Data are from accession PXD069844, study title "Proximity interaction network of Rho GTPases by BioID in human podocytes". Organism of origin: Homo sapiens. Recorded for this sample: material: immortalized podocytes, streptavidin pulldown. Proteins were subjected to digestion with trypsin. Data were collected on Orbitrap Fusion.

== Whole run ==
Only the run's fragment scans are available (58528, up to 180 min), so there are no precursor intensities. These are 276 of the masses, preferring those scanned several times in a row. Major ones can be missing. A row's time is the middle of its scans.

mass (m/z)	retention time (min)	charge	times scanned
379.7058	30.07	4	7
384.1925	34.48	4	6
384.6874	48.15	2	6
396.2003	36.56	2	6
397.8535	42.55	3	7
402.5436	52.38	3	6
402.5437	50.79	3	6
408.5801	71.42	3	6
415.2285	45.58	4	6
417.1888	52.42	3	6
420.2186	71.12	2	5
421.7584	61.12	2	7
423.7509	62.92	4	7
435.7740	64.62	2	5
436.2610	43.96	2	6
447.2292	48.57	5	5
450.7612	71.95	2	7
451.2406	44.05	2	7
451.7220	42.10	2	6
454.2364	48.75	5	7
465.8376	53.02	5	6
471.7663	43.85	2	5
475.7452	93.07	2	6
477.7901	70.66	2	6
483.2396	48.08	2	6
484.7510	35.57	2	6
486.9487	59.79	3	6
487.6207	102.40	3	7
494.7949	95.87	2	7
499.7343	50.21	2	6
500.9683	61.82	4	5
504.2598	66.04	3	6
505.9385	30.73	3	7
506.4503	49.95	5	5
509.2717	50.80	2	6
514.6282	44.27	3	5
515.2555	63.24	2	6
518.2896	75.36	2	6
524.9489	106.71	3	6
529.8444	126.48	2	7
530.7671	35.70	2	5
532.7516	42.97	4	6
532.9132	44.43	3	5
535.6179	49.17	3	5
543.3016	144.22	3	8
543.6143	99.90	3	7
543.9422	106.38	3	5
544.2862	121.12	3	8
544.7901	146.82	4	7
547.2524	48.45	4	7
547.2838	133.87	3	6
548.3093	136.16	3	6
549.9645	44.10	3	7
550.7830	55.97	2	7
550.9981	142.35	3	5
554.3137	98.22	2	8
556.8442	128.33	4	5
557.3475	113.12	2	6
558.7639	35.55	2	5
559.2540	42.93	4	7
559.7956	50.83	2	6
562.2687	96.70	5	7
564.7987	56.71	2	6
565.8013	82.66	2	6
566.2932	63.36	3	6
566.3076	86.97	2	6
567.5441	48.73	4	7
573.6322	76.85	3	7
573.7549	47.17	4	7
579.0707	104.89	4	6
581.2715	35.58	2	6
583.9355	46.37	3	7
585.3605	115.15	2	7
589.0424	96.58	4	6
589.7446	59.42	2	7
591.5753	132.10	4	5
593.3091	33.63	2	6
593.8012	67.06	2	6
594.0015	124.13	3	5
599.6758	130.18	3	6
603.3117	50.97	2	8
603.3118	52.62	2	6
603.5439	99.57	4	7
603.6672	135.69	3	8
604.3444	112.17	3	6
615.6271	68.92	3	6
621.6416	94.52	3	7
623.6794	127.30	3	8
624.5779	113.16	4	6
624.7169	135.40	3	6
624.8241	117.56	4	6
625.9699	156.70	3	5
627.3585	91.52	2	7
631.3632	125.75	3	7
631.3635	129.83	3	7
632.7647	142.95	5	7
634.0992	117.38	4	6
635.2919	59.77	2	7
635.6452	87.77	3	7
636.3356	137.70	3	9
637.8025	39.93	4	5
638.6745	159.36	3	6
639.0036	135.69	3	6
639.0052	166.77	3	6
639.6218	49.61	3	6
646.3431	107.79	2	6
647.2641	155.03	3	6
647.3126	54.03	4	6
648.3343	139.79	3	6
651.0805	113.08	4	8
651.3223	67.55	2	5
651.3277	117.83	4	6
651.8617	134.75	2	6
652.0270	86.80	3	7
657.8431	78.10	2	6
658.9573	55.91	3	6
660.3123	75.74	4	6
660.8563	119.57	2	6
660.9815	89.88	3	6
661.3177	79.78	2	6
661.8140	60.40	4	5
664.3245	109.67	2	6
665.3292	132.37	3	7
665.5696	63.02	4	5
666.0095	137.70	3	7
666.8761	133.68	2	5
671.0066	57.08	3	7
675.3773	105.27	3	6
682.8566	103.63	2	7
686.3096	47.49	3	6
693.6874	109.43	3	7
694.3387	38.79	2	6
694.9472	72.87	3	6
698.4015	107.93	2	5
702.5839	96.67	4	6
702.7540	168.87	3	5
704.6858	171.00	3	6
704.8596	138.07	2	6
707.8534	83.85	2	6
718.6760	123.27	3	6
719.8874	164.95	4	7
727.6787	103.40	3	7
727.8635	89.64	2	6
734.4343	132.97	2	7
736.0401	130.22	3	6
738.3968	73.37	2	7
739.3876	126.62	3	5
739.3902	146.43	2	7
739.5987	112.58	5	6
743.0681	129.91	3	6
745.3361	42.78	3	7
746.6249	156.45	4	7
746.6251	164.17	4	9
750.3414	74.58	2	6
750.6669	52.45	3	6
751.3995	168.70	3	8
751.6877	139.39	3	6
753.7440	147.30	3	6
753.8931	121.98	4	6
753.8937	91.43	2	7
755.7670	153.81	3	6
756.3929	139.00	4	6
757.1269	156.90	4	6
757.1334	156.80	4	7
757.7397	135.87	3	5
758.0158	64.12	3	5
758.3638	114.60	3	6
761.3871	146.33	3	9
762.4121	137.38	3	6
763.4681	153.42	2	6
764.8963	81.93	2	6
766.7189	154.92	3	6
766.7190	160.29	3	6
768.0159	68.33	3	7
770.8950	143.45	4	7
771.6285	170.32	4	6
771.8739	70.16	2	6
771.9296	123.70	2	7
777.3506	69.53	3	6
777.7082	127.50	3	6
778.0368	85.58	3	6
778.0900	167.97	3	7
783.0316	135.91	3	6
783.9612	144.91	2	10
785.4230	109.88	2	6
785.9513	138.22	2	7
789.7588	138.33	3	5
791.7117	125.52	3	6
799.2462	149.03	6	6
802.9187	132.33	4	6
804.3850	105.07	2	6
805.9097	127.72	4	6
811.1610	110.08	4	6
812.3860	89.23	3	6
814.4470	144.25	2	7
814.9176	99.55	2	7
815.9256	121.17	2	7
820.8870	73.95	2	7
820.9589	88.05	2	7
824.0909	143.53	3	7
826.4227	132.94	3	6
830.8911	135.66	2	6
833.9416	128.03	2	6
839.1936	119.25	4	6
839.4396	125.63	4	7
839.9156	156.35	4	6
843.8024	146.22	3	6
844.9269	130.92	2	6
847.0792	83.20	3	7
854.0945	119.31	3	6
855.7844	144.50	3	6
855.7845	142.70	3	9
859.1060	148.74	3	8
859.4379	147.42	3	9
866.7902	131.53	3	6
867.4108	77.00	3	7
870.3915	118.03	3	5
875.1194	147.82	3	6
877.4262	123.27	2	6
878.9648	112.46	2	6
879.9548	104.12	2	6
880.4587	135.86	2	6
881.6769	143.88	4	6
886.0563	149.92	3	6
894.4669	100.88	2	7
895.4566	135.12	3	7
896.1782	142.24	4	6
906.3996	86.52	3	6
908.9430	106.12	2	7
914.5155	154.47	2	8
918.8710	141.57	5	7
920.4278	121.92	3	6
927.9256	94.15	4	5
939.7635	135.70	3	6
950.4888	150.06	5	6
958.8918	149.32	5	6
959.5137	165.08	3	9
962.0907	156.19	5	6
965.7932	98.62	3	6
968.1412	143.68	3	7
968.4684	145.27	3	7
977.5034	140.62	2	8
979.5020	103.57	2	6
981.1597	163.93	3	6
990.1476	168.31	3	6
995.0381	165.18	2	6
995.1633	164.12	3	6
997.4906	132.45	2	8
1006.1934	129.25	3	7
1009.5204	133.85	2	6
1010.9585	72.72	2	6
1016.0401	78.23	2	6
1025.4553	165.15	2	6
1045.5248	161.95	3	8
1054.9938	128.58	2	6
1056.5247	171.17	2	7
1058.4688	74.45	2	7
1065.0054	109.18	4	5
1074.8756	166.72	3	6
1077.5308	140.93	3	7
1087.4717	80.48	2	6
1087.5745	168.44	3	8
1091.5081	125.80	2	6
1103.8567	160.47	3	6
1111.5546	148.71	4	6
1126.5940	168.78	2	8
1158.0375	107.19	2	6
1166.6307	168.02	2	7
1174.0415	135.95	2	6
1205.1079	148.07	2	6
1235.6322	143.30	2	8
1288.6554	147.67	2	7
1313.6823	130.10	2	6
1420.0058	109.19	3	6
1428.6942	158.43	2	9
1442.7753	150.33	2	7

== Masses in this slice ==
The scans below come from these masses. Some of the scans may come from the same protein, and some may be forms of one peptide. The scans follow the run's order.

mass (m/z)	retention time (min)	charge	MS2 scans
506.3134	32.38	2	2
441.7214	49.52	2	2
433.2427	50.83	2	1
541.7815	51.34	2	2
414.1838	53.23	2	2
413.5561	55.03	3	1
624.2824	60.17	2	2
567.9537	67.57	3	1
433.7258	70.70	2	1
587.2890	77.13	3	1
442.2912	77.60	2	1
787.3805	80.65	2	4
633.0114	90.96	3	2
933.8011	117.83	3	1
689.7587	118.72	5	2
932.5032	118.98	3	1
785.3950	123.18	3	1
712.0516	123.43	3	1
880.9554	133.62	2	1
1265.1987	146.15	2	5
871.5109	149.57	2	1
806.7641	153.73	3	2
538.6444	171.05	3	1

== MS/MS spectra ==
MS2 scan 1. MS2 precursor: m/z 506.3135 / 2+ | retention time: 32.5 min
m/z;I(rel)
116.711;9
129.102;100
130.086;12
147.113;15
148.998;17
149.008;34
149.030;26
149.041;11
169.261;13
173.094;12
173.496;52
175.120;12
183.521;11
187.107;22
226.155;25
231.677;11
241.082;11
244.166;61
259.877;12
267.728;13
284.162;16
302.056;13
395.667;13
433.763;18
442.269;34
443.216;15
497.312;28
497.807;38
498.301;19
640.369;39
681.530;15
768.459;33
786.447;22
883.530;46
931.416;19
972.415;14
Peak assignments: {"147.113": "y1 +K", "244.166": "y2 +P", "883.530": "y8", "442.269": "y8++", "768.459": "b7", "129.102": "y1-H2O", "130.086": "y1-NH3", "226.155": "y2-H2O", "497.312": "precursor-H2O++", "497.807": "precursor-NH3++"}
Best candidate: KIADQVIPK
Probability correct: 0.55
Alternatives: something unlisted (0.45)
Protein: DNA-directed RNA polymerase III subunit RPC2 (POLR3B, Q9NW08), if the peptide is right

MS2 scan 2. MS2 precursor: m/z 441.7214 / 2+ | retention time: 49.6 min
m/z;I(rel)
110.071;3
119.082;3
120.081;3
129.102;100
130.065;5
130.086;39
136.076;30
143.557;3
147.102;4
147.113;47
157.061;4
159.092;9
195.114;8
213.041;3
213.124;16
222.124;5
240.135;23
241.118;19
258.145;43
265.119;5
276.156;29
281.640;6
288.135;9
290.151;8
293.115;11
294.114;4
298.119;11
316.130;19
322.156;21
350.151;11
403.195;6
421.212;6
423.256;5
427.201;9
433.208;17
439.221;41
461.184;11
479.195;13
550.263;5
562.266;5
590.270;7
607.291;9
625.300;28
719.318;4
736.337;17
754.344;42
Peak assignments: {"147.113": "y1 +K", "421.212": "y3 +LC(cm)", "625.300": "y5 +FG", "754.344": "y6 +E", "258.145": "b2 +KE", "736.337": "b6", "129.102": "y1-H2O", "130.086": "y1-NH3", "240.135": "b2-H2O", "241.118": "b2-NH3", "433.208": "precursor-NH3++", "479.195": "int. FGLC(cm)", "120.081": "immonium F"}
Best candidate: KEFGLC(cm)K
Probability correct: 0.95
Protein: Guanine nucleotide-binding protein-like 3 (GNL3, Q9BVP2)

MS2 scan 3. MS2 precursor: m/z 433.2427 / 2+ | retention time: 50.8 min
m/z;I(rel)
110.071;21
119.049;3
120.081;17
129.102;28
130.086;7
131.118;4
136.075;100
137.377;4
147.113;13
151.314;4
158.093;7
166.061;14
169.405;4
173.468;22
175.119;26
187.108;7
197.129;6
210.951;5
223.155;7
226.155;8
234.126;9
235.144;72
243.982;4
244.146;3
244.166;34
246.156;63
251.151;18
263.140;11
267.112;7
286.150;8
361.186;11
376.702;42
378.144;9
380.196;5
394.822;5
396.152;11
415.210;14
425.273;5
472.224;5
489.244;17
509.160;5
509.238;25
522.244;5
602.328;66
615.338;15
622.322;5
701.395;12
Peak assignments: {"147.113": "y1 +K", "244.166": "y2 +P", "615.338": "y5 +EEL", "376.702": "y6++ +H", "251.151": "b2 +IH", "380.196": "b3 +E", "509.238": "b4 +E", "622.322": "b5 +L", "129.102": "y1-H2O", "130.086": "y1-NH3", "226.155": "y2-H2O", "223.155": "a2", "378.144": "int. HEE-H2O", "396.152": "int. HEE", "110.071": "immonium H"}
Best candidate: IHEELPK
Probability correct: 0.99
Protein: Guanine nucleotide-binding protein-like 3 (GNL3, Q9BVP2)

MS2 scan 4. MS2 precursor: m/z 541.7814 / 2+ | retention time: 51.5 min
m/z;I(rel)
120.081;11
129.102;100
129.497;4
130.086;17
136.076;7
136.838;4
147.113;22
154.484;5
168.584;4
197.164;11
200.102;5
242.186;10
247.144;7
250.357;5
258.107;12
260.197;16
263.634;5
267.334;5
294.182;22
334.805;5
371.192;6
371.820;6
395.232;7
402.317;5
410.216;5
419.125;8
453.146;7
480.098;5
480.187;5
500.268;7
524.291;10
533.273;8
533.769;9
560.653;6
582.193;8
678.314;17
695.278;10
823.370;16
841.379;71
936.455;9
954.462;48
Peak assignments: {"147.113": "y1 +K", "260.197": "y2 +L", "678.314": "y5 +C(cm)QE", "841.379": "y6 +Y", "954.462": "y7 +L", "242.186": "b2 +KL", "823.370": "b6", "936.455": "b7 +L", "129.102": "y1-H2O", "130.086": "y1-NH3", "500.268": "y4-NH3", "533.273": "precursor-NH3++", "258.107": "int. QE", "371.192": "int. QEL", "419.125": "int. C(cm)QE", "453.146": "int. YC(cm)Q", "136.076": "immonium Y", "533.769": "precursor-NH3++ iso1"}
Best candidate: KLYC(cm)QELK
Probability correct: 0.99
Protein: Guanine nucleotide-binding protein-like 3 (GNL3, Q9BVP2)

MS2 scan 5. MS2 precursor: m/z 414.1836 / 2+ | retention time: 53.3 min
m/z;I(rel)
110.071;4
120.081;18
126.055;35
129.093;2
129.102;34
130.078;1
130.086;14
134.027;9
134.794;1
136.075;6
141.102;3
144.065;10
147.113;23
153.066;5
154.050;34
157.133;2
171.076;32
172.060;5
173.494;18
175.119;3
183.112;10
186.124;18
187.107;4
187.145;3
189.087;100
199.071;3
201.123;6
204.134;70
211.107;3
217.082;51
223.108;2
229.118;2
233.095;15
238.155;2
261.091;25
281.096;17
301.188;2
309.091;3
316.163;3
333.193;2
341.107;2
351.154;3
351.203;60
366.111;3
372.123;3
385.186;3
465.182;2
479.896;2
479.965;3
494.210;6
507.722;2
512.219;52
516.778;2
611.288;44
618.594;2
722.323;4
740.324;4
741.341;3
Peak assignments: {"147.113": "y1 +K", "204.134": "y2 +G", "351.203": "y3 +F", "512.219": "y4 +C(cm)", "611.288": "y5 +V", "740.324": "y6 +E", "217.082": "b2 +SE", "129.102": "y1-H2O", "130.086": "y1-NH3", "186.124": "y2-H2O", "187.107": "y2-NH3", "333.193": "y3-H2O", "494.210": "y4-H2O", "722.323": "y6-H2O", "199.071": "b2-H2O", "189.087": "a2", "201.123": "int. EV-CO", "211.107": "int. EV-H2O", "229.118": "int. EV", "233.095": "int. VC(cm)-CO", "261.091": "int. VC(cm)", "281.096": "int. C(cm)F-CO", "309.091": "int. C(cm)F", "366.111": "int. C(cm)FG", "465.182": "int. VC(cm)FG", "120.081": "immonium F"}
Best candidate: SEVC(cm)FGK
Probability correct: 0.99
Protein: Guanine nucleotide-binding protein-like 3 (GNL3, Q9BVP2)

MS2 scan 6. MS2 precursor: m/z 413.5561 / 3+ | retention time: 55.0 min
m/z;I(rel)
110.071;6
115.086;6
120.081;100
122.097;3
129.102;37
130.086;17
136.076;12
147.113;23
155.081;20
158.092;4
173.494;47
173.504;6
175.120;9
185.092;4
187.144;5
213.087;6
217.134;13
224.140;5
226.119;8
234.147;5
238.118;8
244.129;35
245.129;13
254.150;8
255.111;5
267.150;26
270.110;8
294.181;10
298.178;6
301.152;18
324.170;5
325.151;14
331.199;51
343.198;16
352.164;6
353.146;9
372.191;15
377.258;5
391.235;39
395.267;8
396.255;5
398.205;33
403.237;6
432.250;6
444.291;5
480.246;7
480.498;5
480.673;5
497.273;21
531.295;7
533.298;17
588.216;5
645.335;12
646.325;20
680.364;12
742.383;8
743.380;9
Peak assignments: {"147.113": "y1 +K", "294.181": "y2 +F", "391.235": "y3 +P", "531.295": "y5 +S(-h2o)A", "645.335": "y6 +N", "742.383": "y7 +P", "244.129": "b2 +KD", "398.205": "b4 +PG", "497.273": "b5 +V", "129.102": "y1-H2O", "130.086": "y1-NH3", "226.119": "b2-H2O", "480.246": "b5-NH3", "238.118": "int. S(-h2o)AP", "254.150": "int. PGV", "255.111": "int. NS(-h2o)A", "270.110": "int. DPG", "352.164": "int. PNS(-h2o)A", "120.081": "immonium F"}
Best candidate: KDPGVPNS(-h2o)APFK
Probability correct: 0.85
Alternatives: something unlisted (0.15)
Protein: Guanine nucleotide-binding protein-like 3 (GNL3, Q9BVP2)

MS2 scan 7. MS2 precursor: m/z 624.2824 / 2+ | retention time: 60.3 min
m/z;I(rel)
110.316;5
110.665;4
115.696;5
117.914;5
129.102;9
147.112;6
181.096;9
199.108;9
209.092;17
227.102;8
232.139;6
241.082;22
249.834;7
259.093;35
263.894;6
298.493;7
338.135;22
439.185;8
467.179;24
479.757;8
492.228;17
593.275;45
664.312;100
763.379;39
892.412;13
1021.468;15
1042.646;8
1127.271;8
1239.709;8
Peak assignments: {"232.139": "y2 +GR", "492.228": "y4 +C(cm)V", "593.275": "y5 +T", "664.312": "y6 +A", "763.379": "y7 +V", "892.412": "y8 +E", "1021.468": "y9 +E", "227.102": "b2 +EP", "209.092": "b2-H2O", "338.135": "b3-H2O", "467.179": "b4-H2O", "199.108": "a2", "241.082": "int. EE-H2O", "259.093": "int. EE"}
Best candidate: EPEEVATC(cm)VGR
Probability correct: 0.99
Protein: Cell surface glycoprotein MUC18 (MCAM, P43121)

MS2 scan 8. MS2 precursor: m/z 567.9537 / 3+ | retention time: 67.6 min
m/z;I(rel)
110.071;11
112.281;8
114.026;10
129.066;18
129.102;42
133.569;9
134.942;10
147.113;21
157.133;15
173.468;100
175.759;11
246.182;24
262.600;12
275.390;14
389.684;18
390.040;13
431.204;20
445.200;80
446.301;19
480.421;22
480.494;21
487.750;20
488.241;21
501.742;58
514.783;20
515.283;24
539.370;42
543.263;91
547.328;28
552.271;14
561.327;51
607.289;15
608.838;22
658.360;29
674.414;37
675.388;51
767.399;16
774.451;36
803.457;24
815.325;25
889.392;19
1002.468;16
Peak assignments: {"147.113": "y1 +K", "547.328": "y5", "675.388": "y6 +Q", "774.451": "y7 +V", "608.838": "y11++", "658.360": "y12++ +V", "815.325": "b7", "129.102": "y1-H2O"}
Best candidate: C(cm)PQVEEAIVQSGQKK
Probability correct: 0.99
Protein: Guanine nucleotide-binding protein-like 3 (GNL3, Q9BVP2)

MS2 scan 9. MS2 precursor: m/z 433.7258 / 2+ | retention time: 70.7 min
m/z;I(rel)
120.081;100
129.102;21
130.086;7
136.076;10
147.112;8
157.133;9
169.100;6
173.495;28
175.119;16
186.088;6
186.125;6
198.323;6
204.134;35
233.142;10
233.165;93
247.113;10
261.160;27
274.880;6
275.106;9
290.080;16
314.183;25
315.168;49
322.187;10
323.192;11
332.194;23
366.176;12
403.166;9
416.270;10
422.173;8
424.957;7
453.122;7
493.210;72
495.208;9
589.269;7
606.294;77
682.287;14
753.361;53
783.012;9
Peak assignments: {"147.112": "y1 +K", "204.134": "y2 +G", "332.194": "y3 +Q", "493.210": "y4 +C(cm)", "606.294": "y5 +L", "753.361": "y6 +F", "261.160": "b2 +IF", "129.102": "y1-H2O", "130.086": "y1-NH3", "186.125": "y2-H2O", "314.183": "y3-H2O", "315.168": "y3-NH3", "589.269": "y5-NH3", "233.165": "a2", "186.088": "int. QG", "247.113": "int. LC(cm)-CO", "275.106": "int. LC(cm)", "290.080": "int. C(cm)Q", "403.166": "int. LC(cm)Q", "422.173": "int. FLC(cm)", "120.081": "immonium F"}
Best candidate: IFLC(cm)QGK
Probability correct: 0.99
Protein: Cell surface glycoprotein MUC18 (MCAM, P43121)

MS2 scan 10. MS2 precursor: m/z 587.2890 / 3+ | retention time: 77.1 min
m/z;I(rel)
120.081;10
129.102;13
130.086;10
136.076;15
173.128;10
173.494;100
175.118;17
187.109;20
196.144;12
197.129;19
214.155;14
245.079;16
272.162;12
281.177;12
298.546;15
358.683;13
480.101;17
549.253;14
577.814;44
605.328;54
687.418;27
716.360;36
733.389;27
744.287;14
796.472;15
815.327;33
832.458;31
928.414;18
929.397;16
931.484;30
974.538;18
Peak assignments: {"605.328": "y5", "733.389": "y6 +Q", "832.458": "y7 +V", "744.287": "b6", "815.327": "b7 +A", "928.414": "b8 +I", "129.102": "y1-H2O", "130.086": "y1-NH3", "716.360": "y6-NH3", "358.683": "y6-NH3++"}
Best candidate: C(cm)PQVEEAIVQSGQK(cm)K
Probability correct: 0.35
Alternatives: something unlisted (0.65)
Protein: Guanine nucleotide-binding protein-like 3 (GNL3, Q9BVP2), if the peptide is right

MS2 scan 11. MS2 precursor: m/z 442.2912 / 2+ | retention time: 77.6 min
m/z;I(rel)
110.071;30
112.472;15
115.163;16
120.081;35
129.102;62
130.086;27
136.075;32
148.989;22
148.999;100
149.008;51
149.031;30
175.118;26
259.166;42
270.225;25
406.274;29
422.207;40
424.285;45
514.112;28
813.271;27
Peak assignments: none
Best candidate: no peptide assigned

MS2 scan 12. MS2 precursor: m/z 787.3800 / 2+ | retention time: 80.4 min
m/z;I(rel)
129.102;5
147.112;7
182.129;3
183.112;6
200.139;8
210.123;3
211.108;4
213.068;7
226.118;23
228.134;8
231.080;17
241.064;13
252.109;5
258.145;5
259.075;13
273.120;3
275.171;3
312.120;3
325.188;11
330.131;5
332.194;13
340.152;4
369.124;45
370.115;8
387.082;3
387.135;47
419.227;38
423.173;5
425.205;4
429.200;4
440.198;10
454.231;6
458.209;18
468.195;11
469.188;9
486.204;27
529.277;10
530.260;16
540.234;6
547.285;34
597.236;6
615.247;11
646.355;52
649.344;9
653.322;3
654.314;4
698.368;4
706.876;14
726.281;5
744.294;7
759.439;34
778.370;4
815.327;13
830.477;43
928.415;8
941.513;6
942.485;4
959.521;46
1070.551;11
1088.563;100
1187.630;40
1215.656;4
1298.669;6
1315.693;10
Relative to scan 8, this peptide measures about 128.09 Da lighter. Shared peaks include that scan's b7 and y1. Moved by the same mass: scan 8's y5 to 419.227 (y4 here), y6 to 547.285 (y5 here), y7 to 646.355 (y6 here).
Peak assignments: {"147.112": "y1 +K", "275.171": "y2 +Q", "332.194": "y3 +G", "419.227": "y4 +S", "547.285": "y5 +Q", "646.355": "y6 +V", "759.439": "y7 +I", "830.477": "y8 +A", "959.521": "y9 +E", "1088.563": "y10 +E", "1187.630": "y11 +V", "1315.693": "y12 +Q", "706.876": "y13++ +P", "259.075": "b2 +C(cm)P", "387.135": "b3 +Q", "486.204": "b4 +V", "615.247": "b5 +E", "744.294": "b6 +E", "815.327": "b7 +A", "928.415": "b8 +I", "129.102": "y1-H2O", "258.145": "y2-NH3", "529.277": "y5-H2O", "530.260": "y5-NH3", "941.513": "y9-H2O", "942.485": "y9-NH3", "1070.551": "y10-H2O", "1298.669": "y12-NH3", "649.344": "y12-H2O++", "698.368": "y13-NH3++", "241.064": "b2-H2O", "369.124": "b3-H2O", "468.195": "b4-H2O", "597.236": "b5-H2O", "726.281": "b6-H2O", "231.080": "a2", "458.209": "a4", "200.139": "int. QV-CO", "226.118": "int. PQ", "228.134": "int. QV", "273.120": "int. QSG", "312.120": "int. EEA-H2O", "325.188": "int. PQV", "330.131": "int. EEA", "429.200": "int. VEEA", "454.231": "int. PQVE", "654.314": "int. PQVEEA"}
Best candidate: C(cm)PQVEEAIVQSGQK
Probability correct: 0.99
Protein: Guanine nucleotide-binding protein-like 3 (GNL3, Q9BVP2)

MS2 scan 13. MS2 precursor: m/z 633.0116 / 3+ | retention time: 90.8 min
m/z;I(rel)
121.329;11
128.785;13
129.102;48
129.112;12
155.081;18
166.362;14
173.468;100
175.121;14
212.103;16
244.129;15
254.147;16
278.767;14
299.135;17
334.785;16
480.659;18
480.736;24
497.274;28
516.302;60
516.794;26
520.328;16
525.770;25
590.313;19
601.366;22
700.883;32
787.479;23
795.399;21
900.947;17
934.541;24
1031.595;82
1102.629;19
Peak assignments: {"175.121": "y1 +R", "601.366": "y5", "787.479": "y6 +K(cm)", "934.541": "y7 +F", "1031.595": "y8 +P", "516.302": "y8++", "1102.629": "y9 +A", "700.883": "y12++ +PNS", "590.313": "y16+++", "244.129": "b2 +KD", "497.274": "b5 +PGV", "795.399": "b8 +PNS", "155.081": "int. PG", "212.103": "int. PN", "299.135": "int. PNS"}
Best candidate: KDPGVPNSAPFK(cm)EALLR
Probability correct: 0.75
Alternatives: something unlisted (0.25)
Protein: Guanine nucleotide-binding protein-like 3 (GNL3, Q9BVP2), if the peptide is right

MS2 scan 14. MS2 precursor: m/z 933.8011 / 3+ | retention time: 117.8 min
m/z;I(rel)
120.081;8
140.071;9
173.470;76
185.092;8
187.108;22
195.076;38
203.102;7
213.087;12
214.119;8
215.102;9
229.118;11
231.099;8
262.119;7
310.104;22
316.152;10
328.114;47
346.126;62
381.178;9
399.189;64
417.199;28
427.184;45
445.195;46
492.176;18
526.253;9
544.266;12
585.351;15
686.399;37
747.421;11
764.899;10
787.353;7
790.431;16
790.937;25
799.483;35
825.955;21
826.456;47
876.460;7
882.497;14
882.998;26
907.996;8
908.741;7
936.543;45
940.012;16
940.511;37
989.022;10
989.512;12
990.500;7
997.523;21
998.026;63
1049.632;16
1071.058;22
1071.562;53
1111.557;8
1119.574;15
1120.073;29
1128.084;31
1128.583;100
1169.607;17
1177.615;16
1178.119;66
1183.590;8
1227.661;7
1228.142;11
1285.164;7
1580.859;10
Peak assignments: {"585.351": "y5", "686.399": "y6 +T", "799.483": "y7 +L", "936.543": "y8 +H", "1049.632": "y9 +L", "747.421": "y13++", "1580.859": "y14 +S", "790.937": "y14++", "826.456": "y15++ +A", "882.998": "y16++ +I", "940.511": "y17++ +D", "998.026": "y18++ +D", "1071.562": "y19++ +F", "1128.583": "y20++ +N", "1178.119": "y21++ +V", "1227.661": "y22++ +V", "1285.164": "y23++ +D", "231.099": "b2 +ET", "346.126": "b3 +D", "445.195": "b4 +V", "544.266": "b5 +V", "989.022": "y18-H2O++", "989.512": "y18-NH3++", "1119.574": "y20-H2O++", "1120.073": "y20-NH3++", "1169.607": "y21-NH3++", "213.087": "b2-H2O", "328.114": "b3-H2O", "427.184": "b4-H2O", "526.253": "b5-H2O", "787.353": "b7-H2O", "203.102": "a2", "262.119": "int. NF", "316.152": "int. TDV", "492.176": "int. NFDD", "120.081": "immonium F"}
Best candidate: ETDVVNFDDIASSEN(deam)LLHLTANRPK
Probability correct: 0.90
Protein: CD2-associated protein (CD2AP, Q9Y5K6)

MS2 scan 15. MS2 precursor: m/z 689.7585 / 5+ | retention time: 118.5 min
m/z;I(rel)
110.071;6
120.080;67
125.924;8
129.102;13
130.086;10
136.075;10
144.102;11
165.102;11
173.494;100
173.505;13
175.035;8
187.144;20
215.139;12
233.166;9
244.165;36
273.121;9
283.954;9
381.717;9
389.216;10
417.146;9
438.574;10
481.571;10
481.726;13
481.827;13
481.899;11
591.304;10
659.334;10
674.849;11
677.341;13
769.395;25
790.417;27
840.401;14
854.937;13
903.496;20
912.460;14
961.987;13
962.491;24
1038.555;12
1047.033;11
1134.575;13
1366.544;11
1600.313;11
Peak assignments: {"244.165": "y2 +PK", "769.395": "y12++", "961.987": "y16++", "1047.033": "y18++ +GL", "677.341": "b7", "790.417": "b8 +I", "903.496": "b9 +L", "129.102": "y1-H2O", "130.086": "y1-NH3", "962.491": "y8-H2O", "659.334": "b7-H2O", "273.121": "int. ANS", "389.216": "int. LFQ", "110.071": "immonium H", "120.080": "immonium F"}
Best candidate: GPHLANSILFQSSGLTNGIIEEK(cm)DIHEELPK
Probability correct: 0.35
Alternatives: something unlisted (0.65)
Protein: Guanine nucleotide-binding protein-like 3 (GNL3, Q9BVP2), if the peptide is right

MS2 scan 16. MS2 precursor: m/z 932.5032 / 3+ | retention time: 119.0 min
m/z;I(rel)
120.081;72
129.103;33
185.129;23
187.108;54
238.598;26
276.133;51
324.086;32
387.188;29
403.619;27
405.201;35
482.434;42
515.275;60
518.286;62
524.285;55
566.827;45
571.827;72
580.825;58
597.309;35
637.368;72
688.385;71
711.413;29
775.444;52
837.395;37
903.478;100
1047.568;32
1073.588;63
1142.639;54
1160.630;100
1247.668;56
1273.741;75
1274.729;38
Peak assignments: {"405.201": "y3 +EEK", "518.286": "y4 +I", "688.385": "y6 +GI", "903.478": "y8 +TN", "1073.588": "y10 +GL", "1247.668": "y12 +SS", "185.129": "b2 +AI", "775.444": "b7", "1047.568": "b10 +ANS", "524.285": "b10++", "1160.630": "b11 +I", "580.825": "b11++", "1273.741": "b12 +L", "637.368": "b12++", "129.103": "y1-H2O", "387.188": "y3-H2O", "515.275": "b10-H2O++", "1142.639": "b11-H2O", "571.827": "b11-H2O++", "276.133": "int. FQ", "120.081": "immonium F"}
Best candidate: AIK(cm)GPHLANSILFQSSGLTNGIIEEK
Probability correct: 0.35
Alternatives: something unlisted (0.65)
Protein: Guanine nucleotide-binding protein-like 3 (GNL3, Q9BVP2), if the peptide is right

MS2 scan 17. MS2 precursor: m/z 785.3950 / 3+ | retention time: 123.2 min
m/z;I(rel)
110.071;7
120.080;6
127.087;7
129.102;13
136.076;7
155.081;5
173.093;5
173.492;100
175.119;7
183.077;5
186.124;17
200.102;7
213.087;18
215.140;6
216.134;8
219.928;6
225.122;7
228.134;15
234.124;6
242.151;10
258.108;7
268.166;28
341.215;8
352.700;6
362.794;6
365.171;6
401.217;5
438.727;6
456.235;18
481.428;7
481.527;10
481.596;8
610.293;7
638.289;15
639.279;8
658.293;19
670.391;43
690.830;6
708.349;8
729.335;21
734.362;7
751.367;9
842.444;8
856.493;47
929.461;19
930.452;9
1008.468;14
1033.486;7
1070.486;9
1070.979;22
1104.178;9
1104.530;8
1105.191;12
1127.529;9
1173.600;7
Peak assignments: none
Best candidate: unidentified

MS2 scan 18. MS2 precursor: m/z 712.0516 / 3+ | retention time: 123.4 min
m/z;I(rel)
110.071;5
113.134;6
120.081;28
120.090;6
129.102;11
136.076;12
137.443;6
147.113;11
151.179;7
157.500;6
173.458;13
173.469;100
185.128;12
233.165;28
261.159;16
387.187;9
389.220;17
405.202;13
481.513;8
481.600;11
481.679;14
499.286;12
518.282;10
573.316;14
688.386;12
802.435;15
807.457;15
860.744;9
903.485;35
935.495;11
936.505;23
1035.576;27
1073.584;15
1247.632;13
Peak assignments: {"147.113": "y1 +K", "405.202": "y3 +EE", "518.282": "y4 +I", "688.386": "y6 +GI", "802.435": "y7 +N", "903.485": "y8 +T", "1073.584": "y10 +GL", "1247.632": "y12 +SS", "185.128": "b2 +LA", "499.286": "b5 +NSI", "129.102": "y1-H2O", "387.187": "y3-H2O", "389.220": "int. LFQ", "120.081": "immonium F"}
Best candidate: LANSILFQSSGLTNGIIEEK
Probability correct: 0.99
Protein: Guanine nucleotide-binding protein-like 3 (GNL3, Q9BVP2)

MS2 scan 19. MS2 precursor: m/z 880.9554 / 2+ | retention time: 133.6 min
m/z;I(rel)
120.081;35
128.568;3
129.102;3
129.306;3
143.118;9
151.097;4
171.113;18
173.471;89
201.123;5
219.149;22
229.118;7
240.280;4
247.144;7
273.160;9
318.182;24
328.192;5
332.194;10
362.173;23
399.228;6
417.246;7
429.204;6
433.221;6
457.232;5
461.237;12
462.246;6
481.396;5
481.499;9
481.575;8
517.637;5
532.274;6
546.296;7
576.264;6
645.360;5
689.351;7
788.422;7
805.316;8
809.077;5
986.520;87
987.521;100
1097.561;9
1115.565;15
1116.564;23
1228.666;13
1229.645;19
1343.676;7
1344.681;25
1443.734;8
Peak assignments: {"417.246": "y3 +ELR", "532.274": "y4 +D", "645.360": "y5 +L", "229.118": "b2 +VE", "1116.564": "b10", "1229.645": "b11 +L", "1344.681": "b12 +D", "399.228": "y3-H2O", "201.123": "a2"}
Best candidate: VETDDVKKNSLDELR
Probability correct: 0.90
Protein: CD2-associated protein (CD2AP, Q9Y5K6)

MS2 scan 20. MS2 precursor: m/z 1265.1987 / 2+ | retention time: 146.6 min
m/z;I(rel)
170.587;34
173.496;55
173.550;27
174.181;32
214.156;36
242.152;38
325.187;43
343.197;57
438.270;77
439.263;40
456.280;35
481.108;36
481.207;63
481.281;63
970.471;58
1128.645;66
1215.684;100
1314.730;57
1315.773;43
Peak assignments: {"1128.645": "y11", "242.152": "b2 +QI", "343.197": "b3 +T", "456.280": "b4 +I", "1215.684": "b11", "1314.730": "b12 +V", "325.187": "b3-H2O", "438.270": "b4-H2O", "439.263": "b4-NH3", "214.156": "a2"}
Best candidate: QITIIDSPSFIVSPLNSSSALALR
Probability correct: 0.90
Protein: Guanine nucleotide-binding protein-like 3 (GNL3, Q9BVP2)

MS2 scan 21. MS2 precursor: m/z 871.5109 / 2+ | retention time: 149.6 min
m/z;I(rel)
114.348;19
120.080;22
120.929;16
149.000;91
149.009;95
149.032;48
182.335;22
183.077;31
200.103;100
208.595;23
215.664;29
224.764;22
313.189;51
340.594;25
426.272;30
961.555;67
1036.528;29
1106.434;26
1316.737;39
Peak assignments: {"961.555": "y8", "1316.737": "y11 +ELL", "200.103": "b2 +AQ", "313.189": "b3 +I", "426.272": "b4 +I", "183.077": "b2-NH3"}
Best candidate: AQIIELLC(cm)IVEALKK
Probability correct: 0.90
Protein: CD2-associated protein (CD2AP, Q9Y5K6)

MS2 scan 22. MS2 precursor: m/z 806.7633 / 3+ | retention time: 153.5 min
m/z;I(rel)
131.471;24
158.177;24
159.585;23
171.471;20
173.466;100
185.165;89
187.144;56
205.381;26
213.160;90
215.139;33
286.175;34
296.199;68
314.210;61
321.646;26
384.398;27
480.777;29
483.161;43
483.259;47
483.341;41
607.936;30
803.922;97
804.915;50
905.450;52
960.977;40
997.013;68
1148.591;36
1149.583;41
Peak assignments: {"1148.591": "y9", "803.922": "y13++", "960.977": "y16++ +AEN", "213.160": "b2 +VL", "314.210": "b3 +T", "296.199": "b3-H2O", "185.165": "a2", "286.175": "int. TLA"}
Best candidate: VLTLAAENPFLTHLIC(cm)TFQTK
Probability correct: 0.90
Protein: Protein kinase C delta type (PRKCD, Q05655)

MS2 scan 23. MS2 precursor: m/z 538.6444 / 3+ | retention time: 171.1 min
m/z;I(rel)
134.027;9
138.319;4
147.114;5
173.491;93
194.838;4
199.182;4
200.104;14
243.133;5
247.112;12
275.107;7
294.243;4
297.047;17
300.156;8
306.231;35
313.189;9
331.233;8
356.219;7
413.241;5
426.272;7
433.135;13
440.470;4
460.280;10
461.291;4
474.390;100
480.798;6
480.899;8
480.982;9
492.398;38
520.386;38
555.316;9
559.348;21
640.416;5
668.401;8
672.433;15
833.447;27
Against scan 21, the neutral mass is about 128.10 Da lighter. The peaks in common include scan 21's b2, b3 and b4. Moved by the same mass: that scan's y8 to 833.447 (y7 here).
Peak assignments: {"147.114": "y1 +K", "331.233": "y3 +AL", "460.280": "y4 +E", "559.348": "y5 +V", "672.433": "y6 +I", "833.447": "y7 +C(cm)", "200.104": "b2 +AQ", "313.189": "b3 +I", "426.272": "b4 +I", "555.316": "b5 +E", "668.401": "b6 +L", "300.156": "int. VEA", "356.219": "int. IIE", "413.241": "int. IVEA"}
Best candidate: AQIIELLC(cm)IVEALK
Probability correct: 0.99
Protein: CD2-associated protein (CD2AP, Q9Y5K6)

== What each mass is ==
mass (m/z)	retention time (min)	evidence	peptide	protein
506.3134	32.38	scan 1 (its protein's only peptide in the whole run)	KIADQVIPK (uncertain)	POLR3B, if the peptide is right (rests on one peptide)
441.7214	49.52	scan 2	KEFGLC(cm)K	GNL3
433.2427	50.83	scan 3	IHEELPK	GNL3
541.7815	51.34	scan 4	KLYC(cm)QELK	GNL3
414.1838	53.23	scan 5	SEVC(cm)FGK	GNL3
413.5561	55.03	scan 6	KDPGVPNS(-h2o)APFK	GNL3
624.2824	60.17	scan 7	EPEEVATC(cm)VGR	MCAM
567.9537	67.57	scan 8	C(cm)PQVEEAIVQSGQKK	GNL3
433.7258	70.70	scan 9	IFLC(cm)QGK	MCAM
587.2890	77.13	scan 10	C(cm)PQVEEAIVQSGQK(cm)K (only a guess)	GNL3, if the peptide is right
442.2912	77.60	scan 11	not assigned	-
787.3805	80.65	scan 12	C(cm)PQVEEAIVQSGQK	GNL3
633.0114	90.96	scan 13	KDPGVPNSAPFK(cm)EALLR (uncertain)	GNL3, if the peptide is right
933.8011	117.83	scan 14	ETDVVNFDDIASSEN(deam)LLHLTANRPK	CD2AP
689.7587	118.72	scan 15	GPHLANSILFQSSGLTNGIIEEK(cm)DIHEELPK (only a guess)	GNL3, if the peptide is right
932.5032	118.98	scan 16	AIK(cm)GPHLANSILFQSSGLTNGIIEEK (only a guess)	GNL3, if the peptide is right
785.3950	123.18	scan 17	not assigned	-
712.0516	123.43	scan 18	LANSILFQSSGLTNGIIEEK	GNL3
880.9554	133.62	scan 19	VETDDVKKNSLDELR	CD2AP
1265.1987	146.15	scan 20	QITIIDSPSFIVSPLNSSSALALR	GNL3
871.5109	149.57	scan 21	AQIIELLC(cm)IVEALKK	CD2AP
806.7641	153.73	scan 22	VLTLAAENPFLTHLIC(cm)TFQTK	PRKCD
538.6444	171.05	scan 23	AQIIELLC(cm)IVEALK	CD2AP

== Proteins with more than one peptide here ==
- Scans 2, 3, 4, 5, 6, 8, 12, 18 and 20: 9 peptides of Guanine nucleotide-binding protein-like 3 (GNL3, Q9BVP2). These scans cover residues 46-57, 108-114, 128-135, 158-172, 231-237, 300-323, 448-467 and 469-475 of its 549 residues. Scans 10, 13, 15 and 16 may belong here too.
- Scans 7 and 9: 2 peptides of Cell surface glycoprotein MUC18 (MCAM, P43121). These scans cover residues 113-119 and 154-164 of its 646 residues.
- Scans 14, 19, 21 and 23: 4 peptides of CD2-associated protein (CD2AP, Q9Y5K6). These scans cover residues 471-495 and 573-602 of its 639 residues.